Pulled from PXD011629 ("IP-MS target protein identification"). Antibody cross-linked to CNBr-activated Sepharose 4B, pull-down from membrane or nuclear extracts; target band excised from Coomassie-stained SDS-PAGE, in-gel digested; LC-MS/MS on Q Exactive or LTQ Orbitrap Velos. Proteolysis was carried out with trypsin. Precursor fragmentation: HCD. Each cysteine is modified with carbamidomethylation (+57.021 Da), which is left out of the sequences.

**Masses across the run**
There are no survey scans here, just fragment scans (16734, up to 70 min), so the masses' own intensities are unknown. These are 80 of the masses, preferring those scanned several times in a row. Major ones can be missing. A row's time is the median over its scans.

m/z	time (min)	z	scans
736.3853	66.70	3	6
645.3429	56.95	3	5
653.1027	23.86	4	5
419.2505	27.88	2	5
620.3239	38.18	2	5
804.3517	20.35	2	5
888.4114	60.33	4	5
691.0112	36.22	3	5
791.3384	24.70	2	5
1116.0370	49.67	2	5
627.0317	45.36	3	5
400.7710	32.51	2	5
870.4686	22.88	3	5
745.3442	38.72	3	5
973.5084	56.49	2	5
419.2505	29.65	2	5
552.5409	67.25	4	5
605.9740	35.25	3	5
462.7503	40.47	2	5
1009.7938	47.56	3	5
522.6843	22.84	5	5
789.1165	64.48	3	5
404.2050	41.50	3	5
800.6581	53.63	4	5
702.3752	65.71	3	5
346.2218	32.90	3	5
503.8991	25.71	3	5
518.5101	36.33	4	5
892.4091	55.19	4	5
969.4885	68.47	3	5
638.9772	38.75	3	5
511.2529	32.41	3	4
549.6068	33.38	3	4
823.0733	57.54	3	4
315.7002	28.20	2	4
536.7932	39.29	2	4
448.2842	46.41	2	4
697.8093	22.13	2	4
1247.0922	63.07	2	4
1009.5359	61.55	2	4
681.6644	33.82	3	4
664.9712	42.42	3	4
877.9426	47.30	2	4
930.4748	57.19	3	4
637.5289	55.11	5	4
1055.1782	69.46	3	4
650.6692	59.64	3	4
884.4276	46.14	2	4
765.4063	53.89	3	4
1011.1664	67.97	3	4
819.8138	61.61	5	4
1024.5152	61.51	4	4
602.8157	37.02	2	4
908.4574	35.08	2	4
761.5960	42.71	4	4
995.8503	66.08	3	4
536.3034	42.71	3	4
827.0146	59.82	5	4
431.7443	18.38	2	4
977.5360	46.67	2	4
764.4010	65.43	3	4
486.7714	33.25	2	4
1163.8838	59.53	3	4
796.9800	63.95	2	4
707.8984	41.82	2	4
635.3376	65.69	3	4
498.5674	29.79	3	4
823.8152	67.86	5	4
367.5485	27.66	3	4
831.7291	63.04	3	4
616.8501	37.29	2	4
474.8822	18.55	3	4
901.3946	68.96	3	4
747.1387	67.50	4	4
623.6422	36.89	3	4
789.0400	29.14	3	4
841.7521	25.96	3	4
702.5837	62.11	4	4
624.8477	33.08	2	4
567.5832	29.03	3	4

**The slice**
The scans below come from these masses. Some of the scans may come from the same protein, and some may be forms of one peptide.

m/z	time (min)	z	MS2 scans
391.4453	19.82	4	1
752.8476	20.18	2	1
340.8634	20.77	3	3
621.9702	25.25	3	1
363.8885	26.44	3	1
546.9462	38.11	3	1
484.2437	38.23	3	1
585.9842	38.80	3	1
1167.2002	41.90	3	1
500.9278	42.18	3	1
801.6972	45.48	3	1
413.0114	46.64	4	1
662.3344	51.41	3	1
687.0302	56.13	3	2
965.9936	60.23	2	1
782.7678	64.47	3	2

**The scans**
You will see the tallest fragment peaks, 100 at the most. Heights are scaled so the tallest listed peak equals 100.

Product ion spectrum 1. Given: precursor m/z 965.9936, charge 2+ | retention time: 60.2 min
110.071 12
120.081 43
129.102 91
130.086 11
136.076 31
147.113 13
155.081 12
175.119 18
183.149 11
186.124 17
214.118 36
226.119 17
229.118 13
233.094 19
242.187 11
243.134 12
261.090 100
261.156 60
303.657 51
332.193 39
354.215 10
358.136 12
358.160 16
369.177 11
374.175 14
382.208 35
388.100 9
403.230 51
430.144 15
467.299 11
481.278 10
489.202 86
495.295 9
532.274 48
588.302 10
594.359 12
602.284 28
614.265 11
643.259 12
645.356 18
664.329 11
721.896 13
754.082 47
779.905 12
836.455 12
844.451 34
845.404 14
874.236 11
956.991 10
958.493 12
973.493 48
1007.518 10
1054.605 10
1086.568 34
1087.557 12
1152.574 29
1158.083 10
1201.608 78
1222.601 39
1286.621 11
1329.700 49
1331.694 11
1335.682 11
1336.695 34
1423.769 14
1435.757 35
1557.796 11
Candidate sequences: {"MEIDLKDLEAQIEAANK": "99%"}
Peak annotations: {"b2": 261.090, "y1-H2O": 129.102, "b4": 489.202, "y11": 1201.608, "y2": 261.156, "y4": 403.230, "y12": 1329.700, "y5": 532.274, "y9": 973.493, "y3": 332.193, "y8": 844.451, "y10": 1086.568, "b5": 602.284, "a2": 233.094, "y6": 645.356, "internal EID": 358.160, "b7": 845.404, "b3": 374.175, "y13++": 721.896, "y1": 147.113, "internal ID": 229.118, "b8": 958.493, "internal EI": 243.134, "internal LK": 242.187, "y1-NH3": 130.086, "b11": 1286.621, "prec-H2O++": 956.991}
Probable second peptide in the scan: LPNGLVIASLENYSPVSR (2+), giving y1 175.119, b4 382.208, b5 495.295, b6 594.359, y11 1222.601, y12 1335.682

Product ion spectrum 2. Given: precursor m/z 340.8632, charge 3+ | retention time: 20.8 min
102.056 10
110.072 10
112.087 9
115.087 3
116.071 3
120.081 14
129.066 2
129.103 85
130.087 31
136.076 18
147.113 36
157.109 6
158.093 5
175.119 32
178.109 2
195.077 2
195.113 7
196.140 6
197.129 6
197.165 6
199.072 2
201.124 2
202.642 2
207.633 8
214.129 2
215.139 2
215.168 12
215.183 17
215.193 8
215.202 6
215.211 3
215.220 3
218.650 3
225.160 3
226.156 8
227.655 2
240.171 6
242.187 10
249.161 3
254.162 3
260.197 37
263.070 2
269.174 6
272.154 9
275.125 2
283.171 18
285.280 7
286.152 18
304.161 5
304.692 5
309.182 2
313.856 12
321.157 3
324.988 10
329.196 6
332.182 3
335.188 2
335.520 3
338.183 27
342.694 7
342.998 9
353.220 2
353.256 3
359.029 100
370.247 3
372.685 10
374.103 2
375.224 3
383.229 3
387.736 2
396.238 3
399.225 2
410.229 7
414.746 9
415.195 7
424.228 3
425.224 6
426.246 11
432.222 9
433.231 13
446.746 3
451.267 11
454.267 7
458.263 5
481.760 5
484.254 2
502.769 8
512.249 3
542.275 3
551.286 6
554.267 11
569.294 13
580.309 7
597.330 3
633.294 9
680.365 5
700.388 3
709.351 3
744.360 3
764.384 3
Candidate sequences: {"KKM[Oxidation]EIDLK": "50%", "KKM[Oxidation]ELDLK": "50%"}
Leucine and isoleucine cannot be told apart here.
Peak annotations, assuming the first: {"b2++": 129.103, "y2": 260.197, "y1": 147.113, "y1-NH3": 130.087, "b6-NH3++": 372.685, "imm(E)": 102.056, "y2-H2O": 242.187, "y7-CH4SO++": 414.746, "b2-NH3": 240.171, "y3": 375.224, "y6-CH4SO": 700.388, "b6-NH3": 744.360, "y7++": 446.746, "y6": 764.384, "prec-NH3+++": 335.188, "y5++": 309.182}

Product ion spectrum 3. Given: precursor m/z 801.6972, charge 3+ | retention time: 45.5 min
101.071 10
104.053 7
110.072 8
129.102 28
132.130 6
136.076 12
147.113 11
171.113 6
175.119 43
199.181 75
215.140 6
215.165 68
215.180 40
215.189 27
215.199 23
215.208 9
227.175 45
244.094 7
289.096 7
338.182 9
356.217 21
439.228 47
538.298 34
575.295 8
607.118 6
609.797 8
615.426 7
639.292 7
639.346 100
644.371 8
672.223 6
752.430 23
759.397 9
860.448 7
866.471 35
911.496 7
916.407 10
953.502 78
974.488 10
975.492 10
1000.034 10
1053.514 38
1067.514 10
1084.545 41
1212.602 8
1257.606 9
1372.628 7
Candidate sequences: none found

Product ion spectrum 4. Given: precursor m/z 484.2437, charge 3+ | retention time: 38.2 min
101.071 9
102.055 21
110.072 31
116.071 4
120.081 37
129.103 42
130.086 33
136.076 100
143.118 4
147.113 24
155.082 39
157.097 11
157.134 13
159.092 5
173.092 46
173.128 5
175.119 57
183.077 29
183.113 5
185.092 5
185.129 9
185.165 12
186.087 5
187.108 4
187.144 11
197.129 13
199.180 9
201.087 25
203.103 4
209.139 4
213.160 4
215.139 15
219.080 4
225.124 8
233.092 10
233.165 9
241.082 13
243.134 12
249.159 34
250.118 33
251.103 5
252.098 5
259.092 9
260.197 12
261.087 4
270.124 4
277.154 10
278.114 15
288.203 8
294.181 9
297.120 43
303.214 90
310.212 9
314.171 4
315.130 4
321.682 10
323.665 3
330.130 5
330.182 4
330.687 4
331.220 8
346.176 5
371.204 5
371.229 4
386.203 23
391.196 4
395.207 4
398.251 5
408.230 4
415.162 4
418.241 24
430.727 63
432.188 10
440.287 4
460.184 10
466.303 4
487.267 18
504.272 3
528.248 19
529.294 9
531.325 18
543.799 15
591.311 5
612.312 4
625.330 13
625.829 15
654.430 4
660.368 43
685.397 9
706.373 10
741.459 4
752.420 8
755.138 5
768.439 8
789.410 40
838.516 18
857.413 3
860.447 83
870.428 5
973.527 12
Candidate sequences: {"EANYIAEELDKR": "99%"}
Peak annotations: {"imm(Y)": 136.076, "y2": 303.214, "y7": 860.447, "y7++": 430.727, "y1": 175.119, "a2": 173.092, "b3-H2O": 297.120, "y5": 660.368, "y6": 789.410, "internal YI-CO": 249.159, "internal NY-CO": 250.118, "b2-H2O": 183.077, "b2": 201.087, "y3": 418.241, "y6-H2O++": 386.203, "a1": 102.055, "y4": 531.325, "y8++": 487.267, "internal NY": 278.114, "y10++": 625.829, "internal EL-CO": 215.139, "internal IA-CO": 157.134, "internal EE-H2O": 241.082, "y8": 973.527, "internal EL": 243.134, "internal YI": 277.154, "b4-H2O": 460.184, "y5-H2O++": 321.682, "internal EE": 259.092, "internal IA": 185.129, "internal EL-H2O": 225.124, "internal AN": 186.087, "internal AEE": 330.130, "internal NYI": 391.196, "y6++": 395.207, "internal IAE": 314.171, "y5++": 330.687, "b3": 315.130}

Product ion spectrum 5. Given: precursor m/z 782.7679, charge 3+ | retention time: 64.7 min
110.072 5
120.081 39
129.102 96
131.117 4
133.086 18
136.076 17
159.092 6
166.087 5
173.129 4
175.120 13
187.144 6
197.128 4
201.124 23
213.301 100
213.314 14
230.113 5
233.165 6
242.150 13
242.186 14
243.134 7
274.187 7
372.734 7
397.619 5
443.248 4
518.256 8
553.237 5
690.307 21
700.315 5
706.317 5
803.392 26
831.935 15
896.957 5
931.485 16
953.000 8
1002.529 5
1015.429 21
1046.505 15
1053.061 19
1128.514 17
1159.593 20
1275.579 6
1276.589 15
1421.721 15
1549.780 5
Candidate sequences: {"LKTVLELQYVLDKLGDDEVR": "99%"}
Peak annotations: {"y7": 803.392, "y6": 690.307, "y10": 1159.593, "y18++": 1053.061, "imm(Y)": 136.076, "y8": 931.485, "y14++": 831.935, "y12": 1421.721, "y9": 1046.505, "b2": 242.186, "y1": 175.120, "y4": 518.256, "y16++": 953.000, "y2": 274.187, "y17++": 1002.529, "y13": 1549.780, "internal TVLE": 443.248}

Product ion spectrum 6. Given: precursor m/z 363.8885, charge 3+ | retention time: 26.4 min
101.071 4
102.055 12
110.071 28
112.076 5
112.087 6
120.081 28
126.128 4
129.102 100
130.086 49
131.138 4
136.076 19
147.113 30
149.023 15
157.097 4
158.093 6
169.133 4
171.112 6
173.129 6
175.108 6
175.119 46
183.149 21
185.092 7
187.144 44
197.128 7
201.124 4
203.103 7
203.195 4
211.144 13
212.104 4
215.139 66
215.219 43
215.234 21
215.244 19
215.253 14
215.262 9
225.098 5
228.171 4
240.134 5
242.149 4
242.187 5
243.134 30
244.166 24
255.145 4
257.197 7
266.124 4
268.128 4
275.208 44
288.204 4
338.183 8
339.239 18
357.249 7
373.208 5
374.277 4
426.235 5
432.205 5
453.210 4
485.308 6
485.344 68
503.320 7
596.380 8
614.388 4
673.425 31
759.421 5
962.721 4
Candidate sequences: {"TTTIAVEVKK": "95%"}
Peak annotations: {"y1-H2O": 129.102, "y1-NH3": 130.086, "y2": 275.208, "y6": 673.425, "y1": 147.113, "imm(E)": 102.055, "y4": 503.320, "y2-H2O": 257.197, "y3-NH3": 357.249, "b2": 203.103, "b2-H2O": 185.092, "a2": 175.108, "y4-H2O": 485.308, "y3": 374.277}

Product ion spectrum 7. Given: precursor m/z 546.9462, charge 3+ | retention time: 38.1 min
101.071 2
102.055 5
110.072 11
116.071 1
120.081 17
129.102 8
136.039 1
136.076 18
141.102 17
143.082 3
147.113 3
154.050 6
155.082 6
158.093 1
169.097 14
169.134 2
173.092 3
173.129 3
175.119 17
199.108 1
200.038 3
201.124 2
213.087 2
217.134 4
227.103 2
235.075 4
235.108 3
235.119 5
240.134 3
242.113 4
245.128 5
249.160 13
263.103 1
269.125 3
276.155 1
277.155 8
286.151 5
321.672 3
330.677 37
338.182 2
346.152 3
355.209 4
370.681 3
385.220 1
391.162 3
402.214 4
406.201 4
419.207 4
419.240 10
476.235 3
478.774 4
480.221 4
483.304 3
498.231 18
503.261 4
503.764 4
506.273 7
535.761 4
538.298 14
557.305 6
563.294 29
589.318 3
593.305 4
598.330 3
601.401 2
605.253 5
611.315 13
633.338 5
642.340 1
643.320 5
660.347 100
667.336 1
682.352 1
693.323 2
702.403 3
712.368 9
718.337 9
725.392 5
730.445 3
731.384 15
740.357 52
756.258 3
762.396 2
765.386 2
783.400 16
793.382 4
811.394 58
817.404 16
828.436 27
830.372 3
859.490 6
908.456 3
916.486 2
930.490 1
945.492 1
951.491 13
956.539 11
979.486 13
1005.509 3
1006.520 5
Candidate sequences: {"ERPDLEAPAPGSPFR": "99%"}
Peak annotations: {"y6": 660.347, "b7": 811.394, "b6": 740.357, "y6++": 330.677, "y5": 563.294, "y8": 828.436, "b4": 498.231, "internal AP-CO": 141.102, "imm(F)": 120.081, "y1": 175.119, "a7": 783.400, "y7": 731.384, "internal AP": 169.097, "a9": 951.491, "b5": 611.315, "b9": 979.486, "y3": 419.240, "y4": 506.273, "internal PG": 155.082, "y6-NH3": 643.320, "a1": 102.055, "b2": 286.151, "y4-NH3++": 245.128, "y3-NH3": 402.214, "internal PGS": 242.113, "b7-H2O": 793.382, "b7++": 406.201, "b5-H2O": 593.305, "a3": 355.209, "b4-H2O": 480.221, "b2-NH3": 269.125, "y6-H2O++": 321.672, "b8": 908.456, "b6++": 370.681, "internal APA": 240.134, "internal PD": 213.087, "y1-NH3": 158.093, "y6-H2O": 642.340}
Probable second peptide in the scan: HPEELSLLR (2+), giving b2 235.119, y5 601.401, b6 693.323, y6 730.445, y7 859.490, y8 956.539

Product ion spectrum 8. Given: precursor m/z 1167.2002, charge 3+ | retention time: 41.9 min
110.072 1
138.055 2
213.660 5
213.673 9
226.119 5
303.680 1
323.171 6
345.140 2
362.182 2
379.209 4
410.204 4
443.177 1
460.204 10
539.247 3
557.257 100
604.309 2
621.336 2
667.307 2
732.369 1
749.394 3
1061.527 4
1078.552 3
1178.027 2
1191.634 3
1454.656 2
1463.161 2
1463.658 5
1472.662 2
Candidate sequences: {"QLHLEGASLELSDDDTESKTSDVNETQPPQSE": "60%", "something unlisted": "40%"}
Peak annotations: {"y5": 557.257, "y4": 460.204, "internal QPP": 323.171, "internal QP": 226.119, "b27-NH3++": 1463.658, "b3": 379.209, "b8-NH3++": 410.204, "b10-NH3": 1061.527, "y5-H2O": 539.247, "b7": 749.394, "b10": 1078.552, "b11": 1191.634, "y3-H2O": 345.140, "b5-NH3": 604.309, "b5": 621.336, "b27-H2O++": 1463.161, "b3-NH3": 362.182, "y6-H2O": 667.307, "b22-NH3++": 1178.027, "y4-NH3": 443.177, "imm(H)": 110.072, "b7-NH3": 732.369}

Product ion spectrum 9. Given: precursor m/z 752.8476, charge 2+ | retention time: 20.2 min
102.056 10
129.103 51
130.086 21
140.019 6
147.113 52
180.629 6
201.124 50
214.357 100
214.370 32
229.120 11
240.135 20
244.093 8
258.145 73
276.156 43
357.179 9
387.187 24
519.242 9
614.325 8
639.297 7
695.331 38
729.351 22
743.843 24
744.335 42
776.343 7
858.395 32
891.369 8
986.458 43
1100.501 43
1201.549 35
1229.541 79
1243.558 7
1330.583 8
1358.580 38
Candidate sequences: {"DLQTRDEQNEEK": "99%"}
Peak annotations: {"b10": 1229.541, "y2-H2O": 258.145, "y1": 147.113, "y1-H2O": 129.103, "a2": 201.124, "b8": 986.458, "y2": 276.156, "b9": 1100.501, "prec-NH3++": 744.335, "y11++": 695.331, "b11": 1358.580, "a10": 1201.549, "b7": 858.395, "prec-H2O++": 743.843, "y3-H2O": 387.187, "b6": 729.351, "y1-NH3": 130.086, "b2": 229.120, "imm(E)": 102.056, "b3": 357.179, "y4": 519.242, "y7": 891.369, "b5": 614.325, "internal NE": 244.093, "a11": 1330.583, "y6": 776.343}

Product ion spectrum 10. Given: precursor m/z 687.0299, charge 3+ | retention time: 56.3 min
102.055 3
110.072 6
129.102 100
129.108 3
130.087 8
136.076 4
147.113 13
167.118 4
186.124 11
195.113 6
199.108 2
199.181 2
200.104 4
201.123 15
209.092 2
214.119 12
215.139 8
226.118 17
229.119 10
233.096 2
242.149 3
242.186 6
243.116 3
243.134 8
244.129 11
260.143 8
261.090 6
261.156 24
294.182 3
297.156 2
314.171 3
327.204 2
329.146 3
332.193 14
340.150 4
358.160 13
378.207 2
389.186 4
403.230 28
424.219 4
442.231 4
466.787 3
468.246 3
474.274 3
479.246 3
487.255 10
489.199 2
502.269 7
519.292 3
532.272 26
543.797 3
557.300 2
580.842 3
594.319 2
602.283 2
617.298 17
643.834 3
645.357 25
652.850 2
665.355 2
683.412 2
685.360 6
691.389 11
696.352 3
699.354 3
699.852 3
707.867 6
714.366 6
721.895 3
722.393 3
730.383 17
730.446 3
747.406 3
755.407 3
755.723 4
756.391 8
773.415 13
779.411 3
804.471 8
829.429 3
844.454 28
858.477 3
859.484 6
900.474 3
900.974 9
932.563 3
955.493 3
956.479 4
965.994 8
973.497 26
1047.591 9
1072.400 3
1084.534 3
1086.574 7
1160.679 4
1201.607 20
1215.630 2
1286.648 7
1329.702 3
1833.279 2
Against scan 1, the neutral mass is about 128.10 Da heavier. Shared peaks include scan 1's y3, y4, y5, y6, y8, y11, y12 and y13++. Shifted by that mass: scan 1's b2 to 389.186 (b3 here), b3 to 502.269 (b4 here), b4 to 617.298 (b5 here), b5 to 730.383 (b6 here), b7 to 973.497 (b8 here).
Candidate sequences: {"KMEIDLKDLEAQIEAANK": "99%"}
Peak annotations: {"y1-H2O": 129.102, "y8": 844.454, "y4": 403.230, "b8": 973.497, "y5": 532.272, "y6": 645.357, "y2": 261.156, "y11": 1201.607, "b6": 730.383, "b5": 617.298, "internal ID-CO": 201.123, "y3": 332.193, "y1": 147.113, "y7": 773.415, "internal EID": 358.160, "y2-NH3": 244.129, "b8++": 487.255, "internal ID": 229.119, "y17++": 965.994, "y7-NH3": 756.391, "internal EI": 243.134, "internal EI-CO": 215.139, "b2": 260.143, "y1-NH3": 130.087, "b4": 502.269, "internal LK": 242.186, "b12++": 707.867, "internal ME": 261.090, "b8-NH3": 956.479, "b3": 389.186, "internal AQ": 200.104, "internal LEAQ": 442.231, "internal EID-H2O": 340.150, "b11++": 643.834, "b8-H2O": 955.493, "b7": 858.477, "internal QI": 242.149, "imm(E)": 102.055, "internal LEA": 314.171, "y14++": 779.411, "y13++ iso1": 722.393, "a4": 474.274, "y7-H2O": 755.407, "b2-NH3": 243.116, "y13++": 721.895, "b9++": 543.797, "b12-NH3++ iso1": 699.852, "y16++": 900.474, "b12-NH3++": 699.354, "y12": 1329.702, "internal EAQ": 329.146, "b10": 1215.630, "internal ME-CO": 233.096, "internal MEID": 489.199, "y7-H2O++": 378.207, "y12++": 665.355}

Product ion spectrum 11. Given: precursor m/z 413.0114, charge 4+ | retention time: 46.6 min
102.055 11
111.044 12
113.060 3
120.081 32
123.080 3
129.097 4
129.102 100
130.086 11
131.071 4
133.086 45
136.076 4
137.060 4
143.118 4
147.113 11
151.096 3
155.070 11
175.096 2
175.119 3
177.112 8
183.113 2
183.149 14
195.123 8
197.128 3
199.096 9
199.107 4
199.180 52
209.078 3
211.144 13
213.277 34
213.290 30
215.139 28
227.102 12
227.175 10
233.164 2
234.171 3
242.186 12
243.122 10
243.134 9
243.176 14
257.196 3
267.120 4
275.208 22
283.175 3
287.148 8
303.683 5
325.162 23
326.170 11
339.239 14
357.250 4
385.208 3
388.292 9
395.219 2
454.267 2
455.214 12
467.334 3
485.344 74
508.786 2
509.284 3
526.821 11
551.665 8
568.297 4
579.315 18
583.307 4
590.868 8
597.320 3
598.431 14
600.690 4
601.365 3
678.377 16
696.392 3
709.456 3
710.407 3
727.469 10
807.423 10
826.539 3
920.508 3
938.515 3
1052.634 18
Candidate sequences: {"LLEIKPEVELPLKK": "99%"}
Peak annotations: {"y1-H2O": 129.102, "y4": 485.344, "a2": 199.180, "y2": 275.208, "y9": 1052.634, "y5": 598.431, "internal IKP": 339.239, "y4++": 243.176, "internal PEVE": 455.214, "imm(E)": 102.055, "y1": 147.113, "internal PEV": 326.170, "y9++": 526.821, "y1-NH3": 130.086, "b2": 227.175, "y6": 727.469, "y3": 388.292, "y10++": 590.868, "internal PEVEL": 568.297, "y6-H2O": 709.456, "y7": 826.539, "y2-H2O": 257.196, "y4-H2O": 467.334, "internal KPEV": 454.267}

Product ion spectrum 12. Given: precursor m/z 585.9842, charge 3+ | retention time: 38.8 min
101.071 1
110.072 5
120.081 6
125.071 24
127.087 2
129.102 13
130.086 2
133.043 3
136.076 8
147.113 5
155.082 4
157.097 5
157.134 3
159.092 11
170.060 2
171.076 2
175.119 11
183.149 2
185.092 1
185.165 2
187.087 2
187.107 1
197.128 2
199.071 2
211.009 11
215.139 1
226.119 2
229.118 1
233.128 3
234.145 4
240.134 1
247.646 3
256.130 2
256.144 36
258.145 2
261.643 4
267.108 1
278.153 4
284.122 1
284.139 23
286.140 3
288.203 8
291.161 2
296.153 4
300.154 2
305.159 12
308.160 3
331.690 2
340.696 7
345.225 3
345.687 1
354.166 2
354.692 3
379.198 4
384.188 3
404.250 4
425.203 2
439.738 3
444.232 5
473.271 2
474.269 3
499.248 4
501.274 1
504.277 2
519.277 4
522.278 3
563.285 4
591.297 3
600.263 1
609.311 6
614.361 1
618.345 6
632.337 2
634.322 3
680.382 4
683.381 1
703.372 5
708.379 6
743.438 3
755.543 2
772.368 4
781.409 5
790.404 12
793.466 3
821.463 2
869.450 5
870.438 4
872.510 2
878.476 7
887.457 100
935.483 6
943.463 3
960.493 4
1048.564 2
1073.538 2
Candidate sequences: {"VREHSVLGPYVDGLSK": "99%"}
Peak annotations: {"y1-H2O": 129.102, "b5++": 305.159, "imm(Y)": 136.076, "b8": 878.476, "b2-NH3++": 120.081, "y6": 618.345, "b5": 609.311, "y9": 935.483, "b6": 708.379, "imm(H)": 110.072, "y1": 147.113, "y7": 781.409, "y5": 519.277, "y4": 404.250, "b5-H2O++": 296.153, "a6": 680.382, "y2": 234.145, "b4++": 261.643, "b5-H2O": 591.297, "b6++": 354.692, "b4": 522.278, "a7": 793.466, "internal DGL": 286.140, "y1-NH3": 130.086, "b7": 821.463, "y10": 1048.564, "internal GLS": 258.145, "b6-H2O++": 345.687, "internal GLS-H2O": 240.134}

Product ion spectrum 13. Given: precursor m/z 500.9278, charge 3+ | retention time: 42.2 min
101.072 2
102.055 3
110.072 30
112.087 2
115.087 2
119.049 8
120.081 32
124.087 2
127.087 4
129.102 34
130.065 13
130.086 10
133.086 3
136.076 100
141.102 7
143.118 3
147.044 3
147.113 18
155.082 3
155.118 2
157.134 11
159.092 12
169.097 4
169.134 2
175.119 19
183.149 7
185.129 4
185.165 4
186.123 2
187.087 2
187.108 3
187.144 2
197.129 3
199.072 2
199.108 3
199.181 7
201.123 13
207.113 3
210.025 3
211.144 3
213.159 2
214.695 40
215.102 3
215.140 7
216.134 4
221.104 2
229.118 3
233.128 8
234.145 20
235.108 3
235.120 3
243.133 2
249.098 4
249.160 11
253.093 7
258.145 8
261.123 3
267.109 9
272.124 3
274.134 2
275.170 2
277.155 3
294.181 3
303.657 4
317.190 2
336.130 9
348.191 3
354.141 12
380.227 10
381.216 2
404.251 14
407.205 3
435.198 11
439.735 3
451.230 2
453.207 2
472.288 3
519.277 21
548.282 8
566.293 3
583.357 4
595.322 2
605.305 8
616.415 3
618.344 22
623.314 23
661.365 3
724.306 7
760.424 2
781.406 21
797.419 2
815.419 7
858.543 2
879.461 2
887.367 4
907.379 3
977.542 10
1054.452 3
Against scan 12, the neutral mass is about 255.17 Da lighter. Shared peaks include that scan's y1, y2, y4, y5, y6 and y7. Moved by the same mass: that scan's b4 to 267.109 (b2 here), b5 to 354.141 (b3 here), b6 to 453.207 (b4 here), b7 to 566.293 (b5 here), b8 to 623.314 (b6 here).
Candidate sequences: {"EHSVLGPYVDGLSK": "99%"}
Peak annotations: {"imm(Y)": 136.076, "y1-H2O": 129.102, "imm(H)": 110.072, "b6": 623.314, "y6": 618.344, "y7": 781.406, "y5": 519.277, "y2": 234.145, "y1": 147.113, "y4": 404.251, "internal LS": 201.123, "b3": 354.141, "b4-H2O": 435.198, "y1-NH3": 130.086, "b3-H2O": 336.130, "b2": 267.109, "internal GLS": 258.145, "b5-H2O": 548.282, "internal PY-CO": 233.128, "b6-H2O": 605.305, "internal GP-CO": 127.087, "internal SV-H2O": 169.097, "internal VL-CO": 185.165, "b2-H2O": 249.098, "y2-H2O": 216.134, "a1": 102.055, "internal VD": 215.102, "internal GP": 155.082, "internal PY": 261.123, "y8++": 439.735, "internal SV": 187.108, "internal VDG": 272.124, "b5": 566.293, "a6": 595.322, "b4": 453.207, "internal VL": 213.159}

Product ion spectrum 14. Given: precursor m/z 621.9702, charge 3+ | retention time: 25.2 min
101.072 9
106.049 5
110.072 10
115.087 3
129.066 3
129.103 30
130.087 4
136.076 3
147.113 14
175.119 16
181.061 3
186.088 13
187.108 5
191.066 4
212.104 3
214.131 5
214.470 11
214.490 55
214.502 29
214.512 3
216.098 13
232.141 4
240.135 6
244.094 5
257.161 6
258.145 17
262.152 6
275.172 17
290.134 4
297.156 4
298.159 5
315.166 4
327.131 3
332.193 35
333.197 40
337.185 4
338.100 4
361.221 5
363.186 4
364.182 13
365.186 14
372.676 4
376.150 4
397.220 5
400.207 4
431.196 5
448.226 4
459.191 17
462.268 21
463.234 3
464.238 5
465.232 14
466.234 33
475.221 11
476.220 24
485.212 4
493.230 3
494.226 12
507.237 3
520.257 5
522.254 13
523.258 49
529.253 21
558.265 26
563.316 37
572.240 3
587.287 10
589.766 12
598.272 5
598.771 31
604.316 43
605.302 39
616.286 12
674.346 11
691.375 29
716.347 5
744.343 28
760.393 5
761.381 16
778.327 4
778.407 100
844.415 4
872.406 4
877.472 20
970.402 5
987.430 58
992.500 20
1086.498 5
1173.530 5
Candidate sequences: {"GRWESQQDVSQTTVSR": "99%"}
Peak annotations: {"y7": 778.407, "b8": 987.430, "y5": 563.316, "y6": 691.375, "b6": 744.343, "y4": 462.268, "b4": 529.253, "y9": 992.500, "y8": 877.472, "y7-NH3": 761.381, "y1": 175.119, "b5": 616.286, "y6-NH3": 674.346, "imm(Q)": 101.072, "y2": 262.152, "y7-H2O": 760.393, "b5-H2O": 598.272, "b8-NH3": 970.402, "y3": 361.221, "a6": 716.347, "b2": 214.131, "b10": 1173.530, "b9": 1086.498, "b7": 872.406, "y6-H2O++": 337.185, "internal VSQ": 315.166, "internal VSQ-H2O": 297.156, "b8-H2O++": 485.212, "b3": 400.207, "b6++": 372.676}

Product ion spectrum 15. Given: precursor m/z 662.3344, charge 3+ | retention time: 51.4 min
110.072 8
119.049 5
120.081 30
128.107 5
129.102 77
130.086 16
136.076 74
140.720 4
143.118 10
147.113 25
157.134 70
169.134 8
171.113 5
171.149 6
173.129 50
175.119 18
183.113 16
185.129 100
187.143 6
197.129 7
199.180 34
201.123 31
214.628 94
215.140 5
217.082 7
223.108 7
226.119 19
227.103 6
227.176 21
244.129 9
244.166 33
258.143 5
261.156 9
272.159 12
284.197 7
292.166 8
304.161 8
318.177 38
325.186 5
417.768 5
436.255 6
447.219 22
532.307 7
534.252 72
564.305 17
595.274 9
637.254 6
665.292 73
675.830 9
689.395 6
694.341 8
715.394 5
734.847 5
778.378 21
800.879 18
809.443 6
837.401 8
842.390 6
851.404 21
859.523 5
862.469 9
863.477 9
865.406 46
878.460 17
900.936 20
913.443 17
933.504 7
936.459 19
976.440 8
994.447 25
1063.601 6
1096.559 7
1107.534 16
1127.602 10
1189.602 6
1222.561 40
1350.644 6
Candidate sequences: {"LAVTSYKDIESLMSEGNK": "99%"}
Peak annotations: {"b2": 185.129, "y1-H2O": 129.102, "imm(Y)": 136.076, "y6": 665.292, "y5": 534.252, "a2": 157.134, "internal VT-CO": 173.129, "y8": 865.406, "y11": 1222.561, "y3": 318.177, "internal VT": 201.123, "y9": 994.447, "y1": 147.113, "y4": 447.219, "y7": 778.378, "y15++": 851.404, "y16++": 900.936, "y17++": 936.459, "y14++": 800.879, "b8": 878.460, "y1-NH3": 130.086, "internal VT-H2O": 183.113, "y10": 1107.534, "internal AVT": 272.159, "internal AV-CO": 143.118, "y2-NH3": 244.129, "y2": 261.156, "y12++": 675.830, "internal YK": 292.166, "y9-H2O": 976.440, "b3": 284.197, "internal ES": 217.082, "y12": 1350.644, "b11-H2O": 1189.602, "internal AV": 171.113}

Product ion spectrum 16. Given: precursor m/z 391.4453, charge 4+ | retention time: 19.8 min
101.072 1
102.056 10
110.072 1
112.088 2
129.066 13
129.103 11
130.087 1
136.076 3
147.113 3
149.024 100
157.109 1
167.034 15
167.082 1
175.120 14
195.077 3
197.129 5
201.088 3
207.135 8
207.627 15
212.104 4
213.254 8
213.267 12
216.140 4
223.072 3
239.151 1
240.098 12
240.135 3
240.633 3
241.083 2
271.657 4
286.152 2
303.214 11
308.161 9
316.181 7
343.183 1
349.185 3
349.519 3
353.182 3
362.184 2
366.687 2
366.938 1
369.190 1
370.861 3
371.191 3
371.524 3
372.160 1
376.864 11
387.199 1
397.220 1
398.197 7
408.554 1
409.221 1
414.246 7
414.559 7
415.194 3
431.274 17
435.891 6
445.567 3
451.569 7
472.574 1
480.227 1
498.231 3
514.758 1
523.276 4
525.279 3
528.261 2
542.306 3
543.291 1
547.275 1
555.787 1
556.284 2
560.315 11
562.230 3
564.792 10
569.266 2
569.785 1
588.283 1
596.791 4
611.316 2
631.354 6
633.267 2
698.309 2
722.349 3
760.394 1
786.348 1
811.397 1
Candidate sequences: {"EQLM[Oxidation]REEAEQKR": "99%"}
Peak annotations: {"y3": 431.274, "y3-NH3++": 207.627, "y1": 175.120, "b2-H2O": 240.098, "y4": 560.315, "y2": 303.214, "a1": 102.056, "y9-CH4SO++": 564.792, "y5++": 316.181, "y3-NH3": 414.246, "y9+++": 398.197, "y5": 631.354, "y10+++": 435.891, "y9++": 596.791, "y8++": 523.276, "y3++": 216.140, "y4-H2O++": 271.657, "y8+++ iso1": 349.519, "internal REE": 415.194, "b3": 371.191, "y8+++": 349.185, "internal M[Oxidation]REE": 562.230, "y4-H2O": 542.306, "b3-H2O": 353.182, "b2-NH3": 241.083, "imm(R-NH3)": 112.088, "y6": 760.394, "imm(Q)": 101.072, "y4-NH3": 543.291, "y8-NH3++": 514.758, "b6-NH3": 786.348, "y1-H2O": 157.109, "y9-NH3++": 588.283}

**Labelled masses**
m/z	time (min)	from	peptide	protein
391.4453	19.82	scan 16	EQLM[Oxidation]REEAEQKR	CAPRIN1
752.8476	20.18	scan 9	DLQTRDEQNEEK	MYH10
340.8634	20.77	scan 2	KKM[Oxidation]EIDLK (I or L uncertain)	MYH10
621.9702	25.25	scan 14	GRWESQQDVSQTTVSR	KIF13B
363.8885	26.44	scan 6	TTTIAVEVKK	HDLBP
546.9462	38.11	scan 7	ERPDLEAPAPGSPFR	KIF13B
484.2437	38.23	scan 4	EANYIAEELDKR	KIF13B
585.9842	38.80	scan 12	VREHSVLGPYVDGLSK	KIF13B
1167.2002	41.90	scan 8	QLHLEGASLELSDDDTESKTSDVNETQPPQSE (uncertain)	MYH10, if the peptide is right
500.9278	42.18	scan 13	EHSVLGPYVDGLSK	KIF13B
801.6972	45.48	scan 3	unknown	-
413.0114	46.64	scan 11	LLEIKPEVELPLKK	DPF3
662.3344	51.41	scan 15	LAVTSYKDIESLMSEGNK	KIF13B
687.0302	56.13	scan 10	KMEIDLKDLEAQIEAANK	MYH10
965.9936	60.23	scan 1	MEIDLKDLEAQIEAANK	MYH10
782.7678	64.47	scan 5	LKTVLELQYVLDKLGDDEVR	CAPRIN1

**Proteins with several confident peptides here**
- Scans 1, 2, 9 and 10: 4 peptides of Myosin-10 (MYH10, P35580, Homo sapiens). These scans cover residues 1579-1590 and 1620-1638 of its 1976 residues. Scan 8 may belong here too.
- Scans 4, 7, 12, 13, 14 and 15: 6 peptides of Kinesin-like protein KIF13B (KIF13B, Q9NQT8, Homo sapiens). These scans cover residues 173-206, 699-710, 1406-1421 and 1633-1647 of its 1826 residues.
- Scans 5 and 16: 2 peptides of Caprin-1 (CAPRIN1, Q14444, Homo sapiens). These scans cover residues 134-165 of its 709 residues.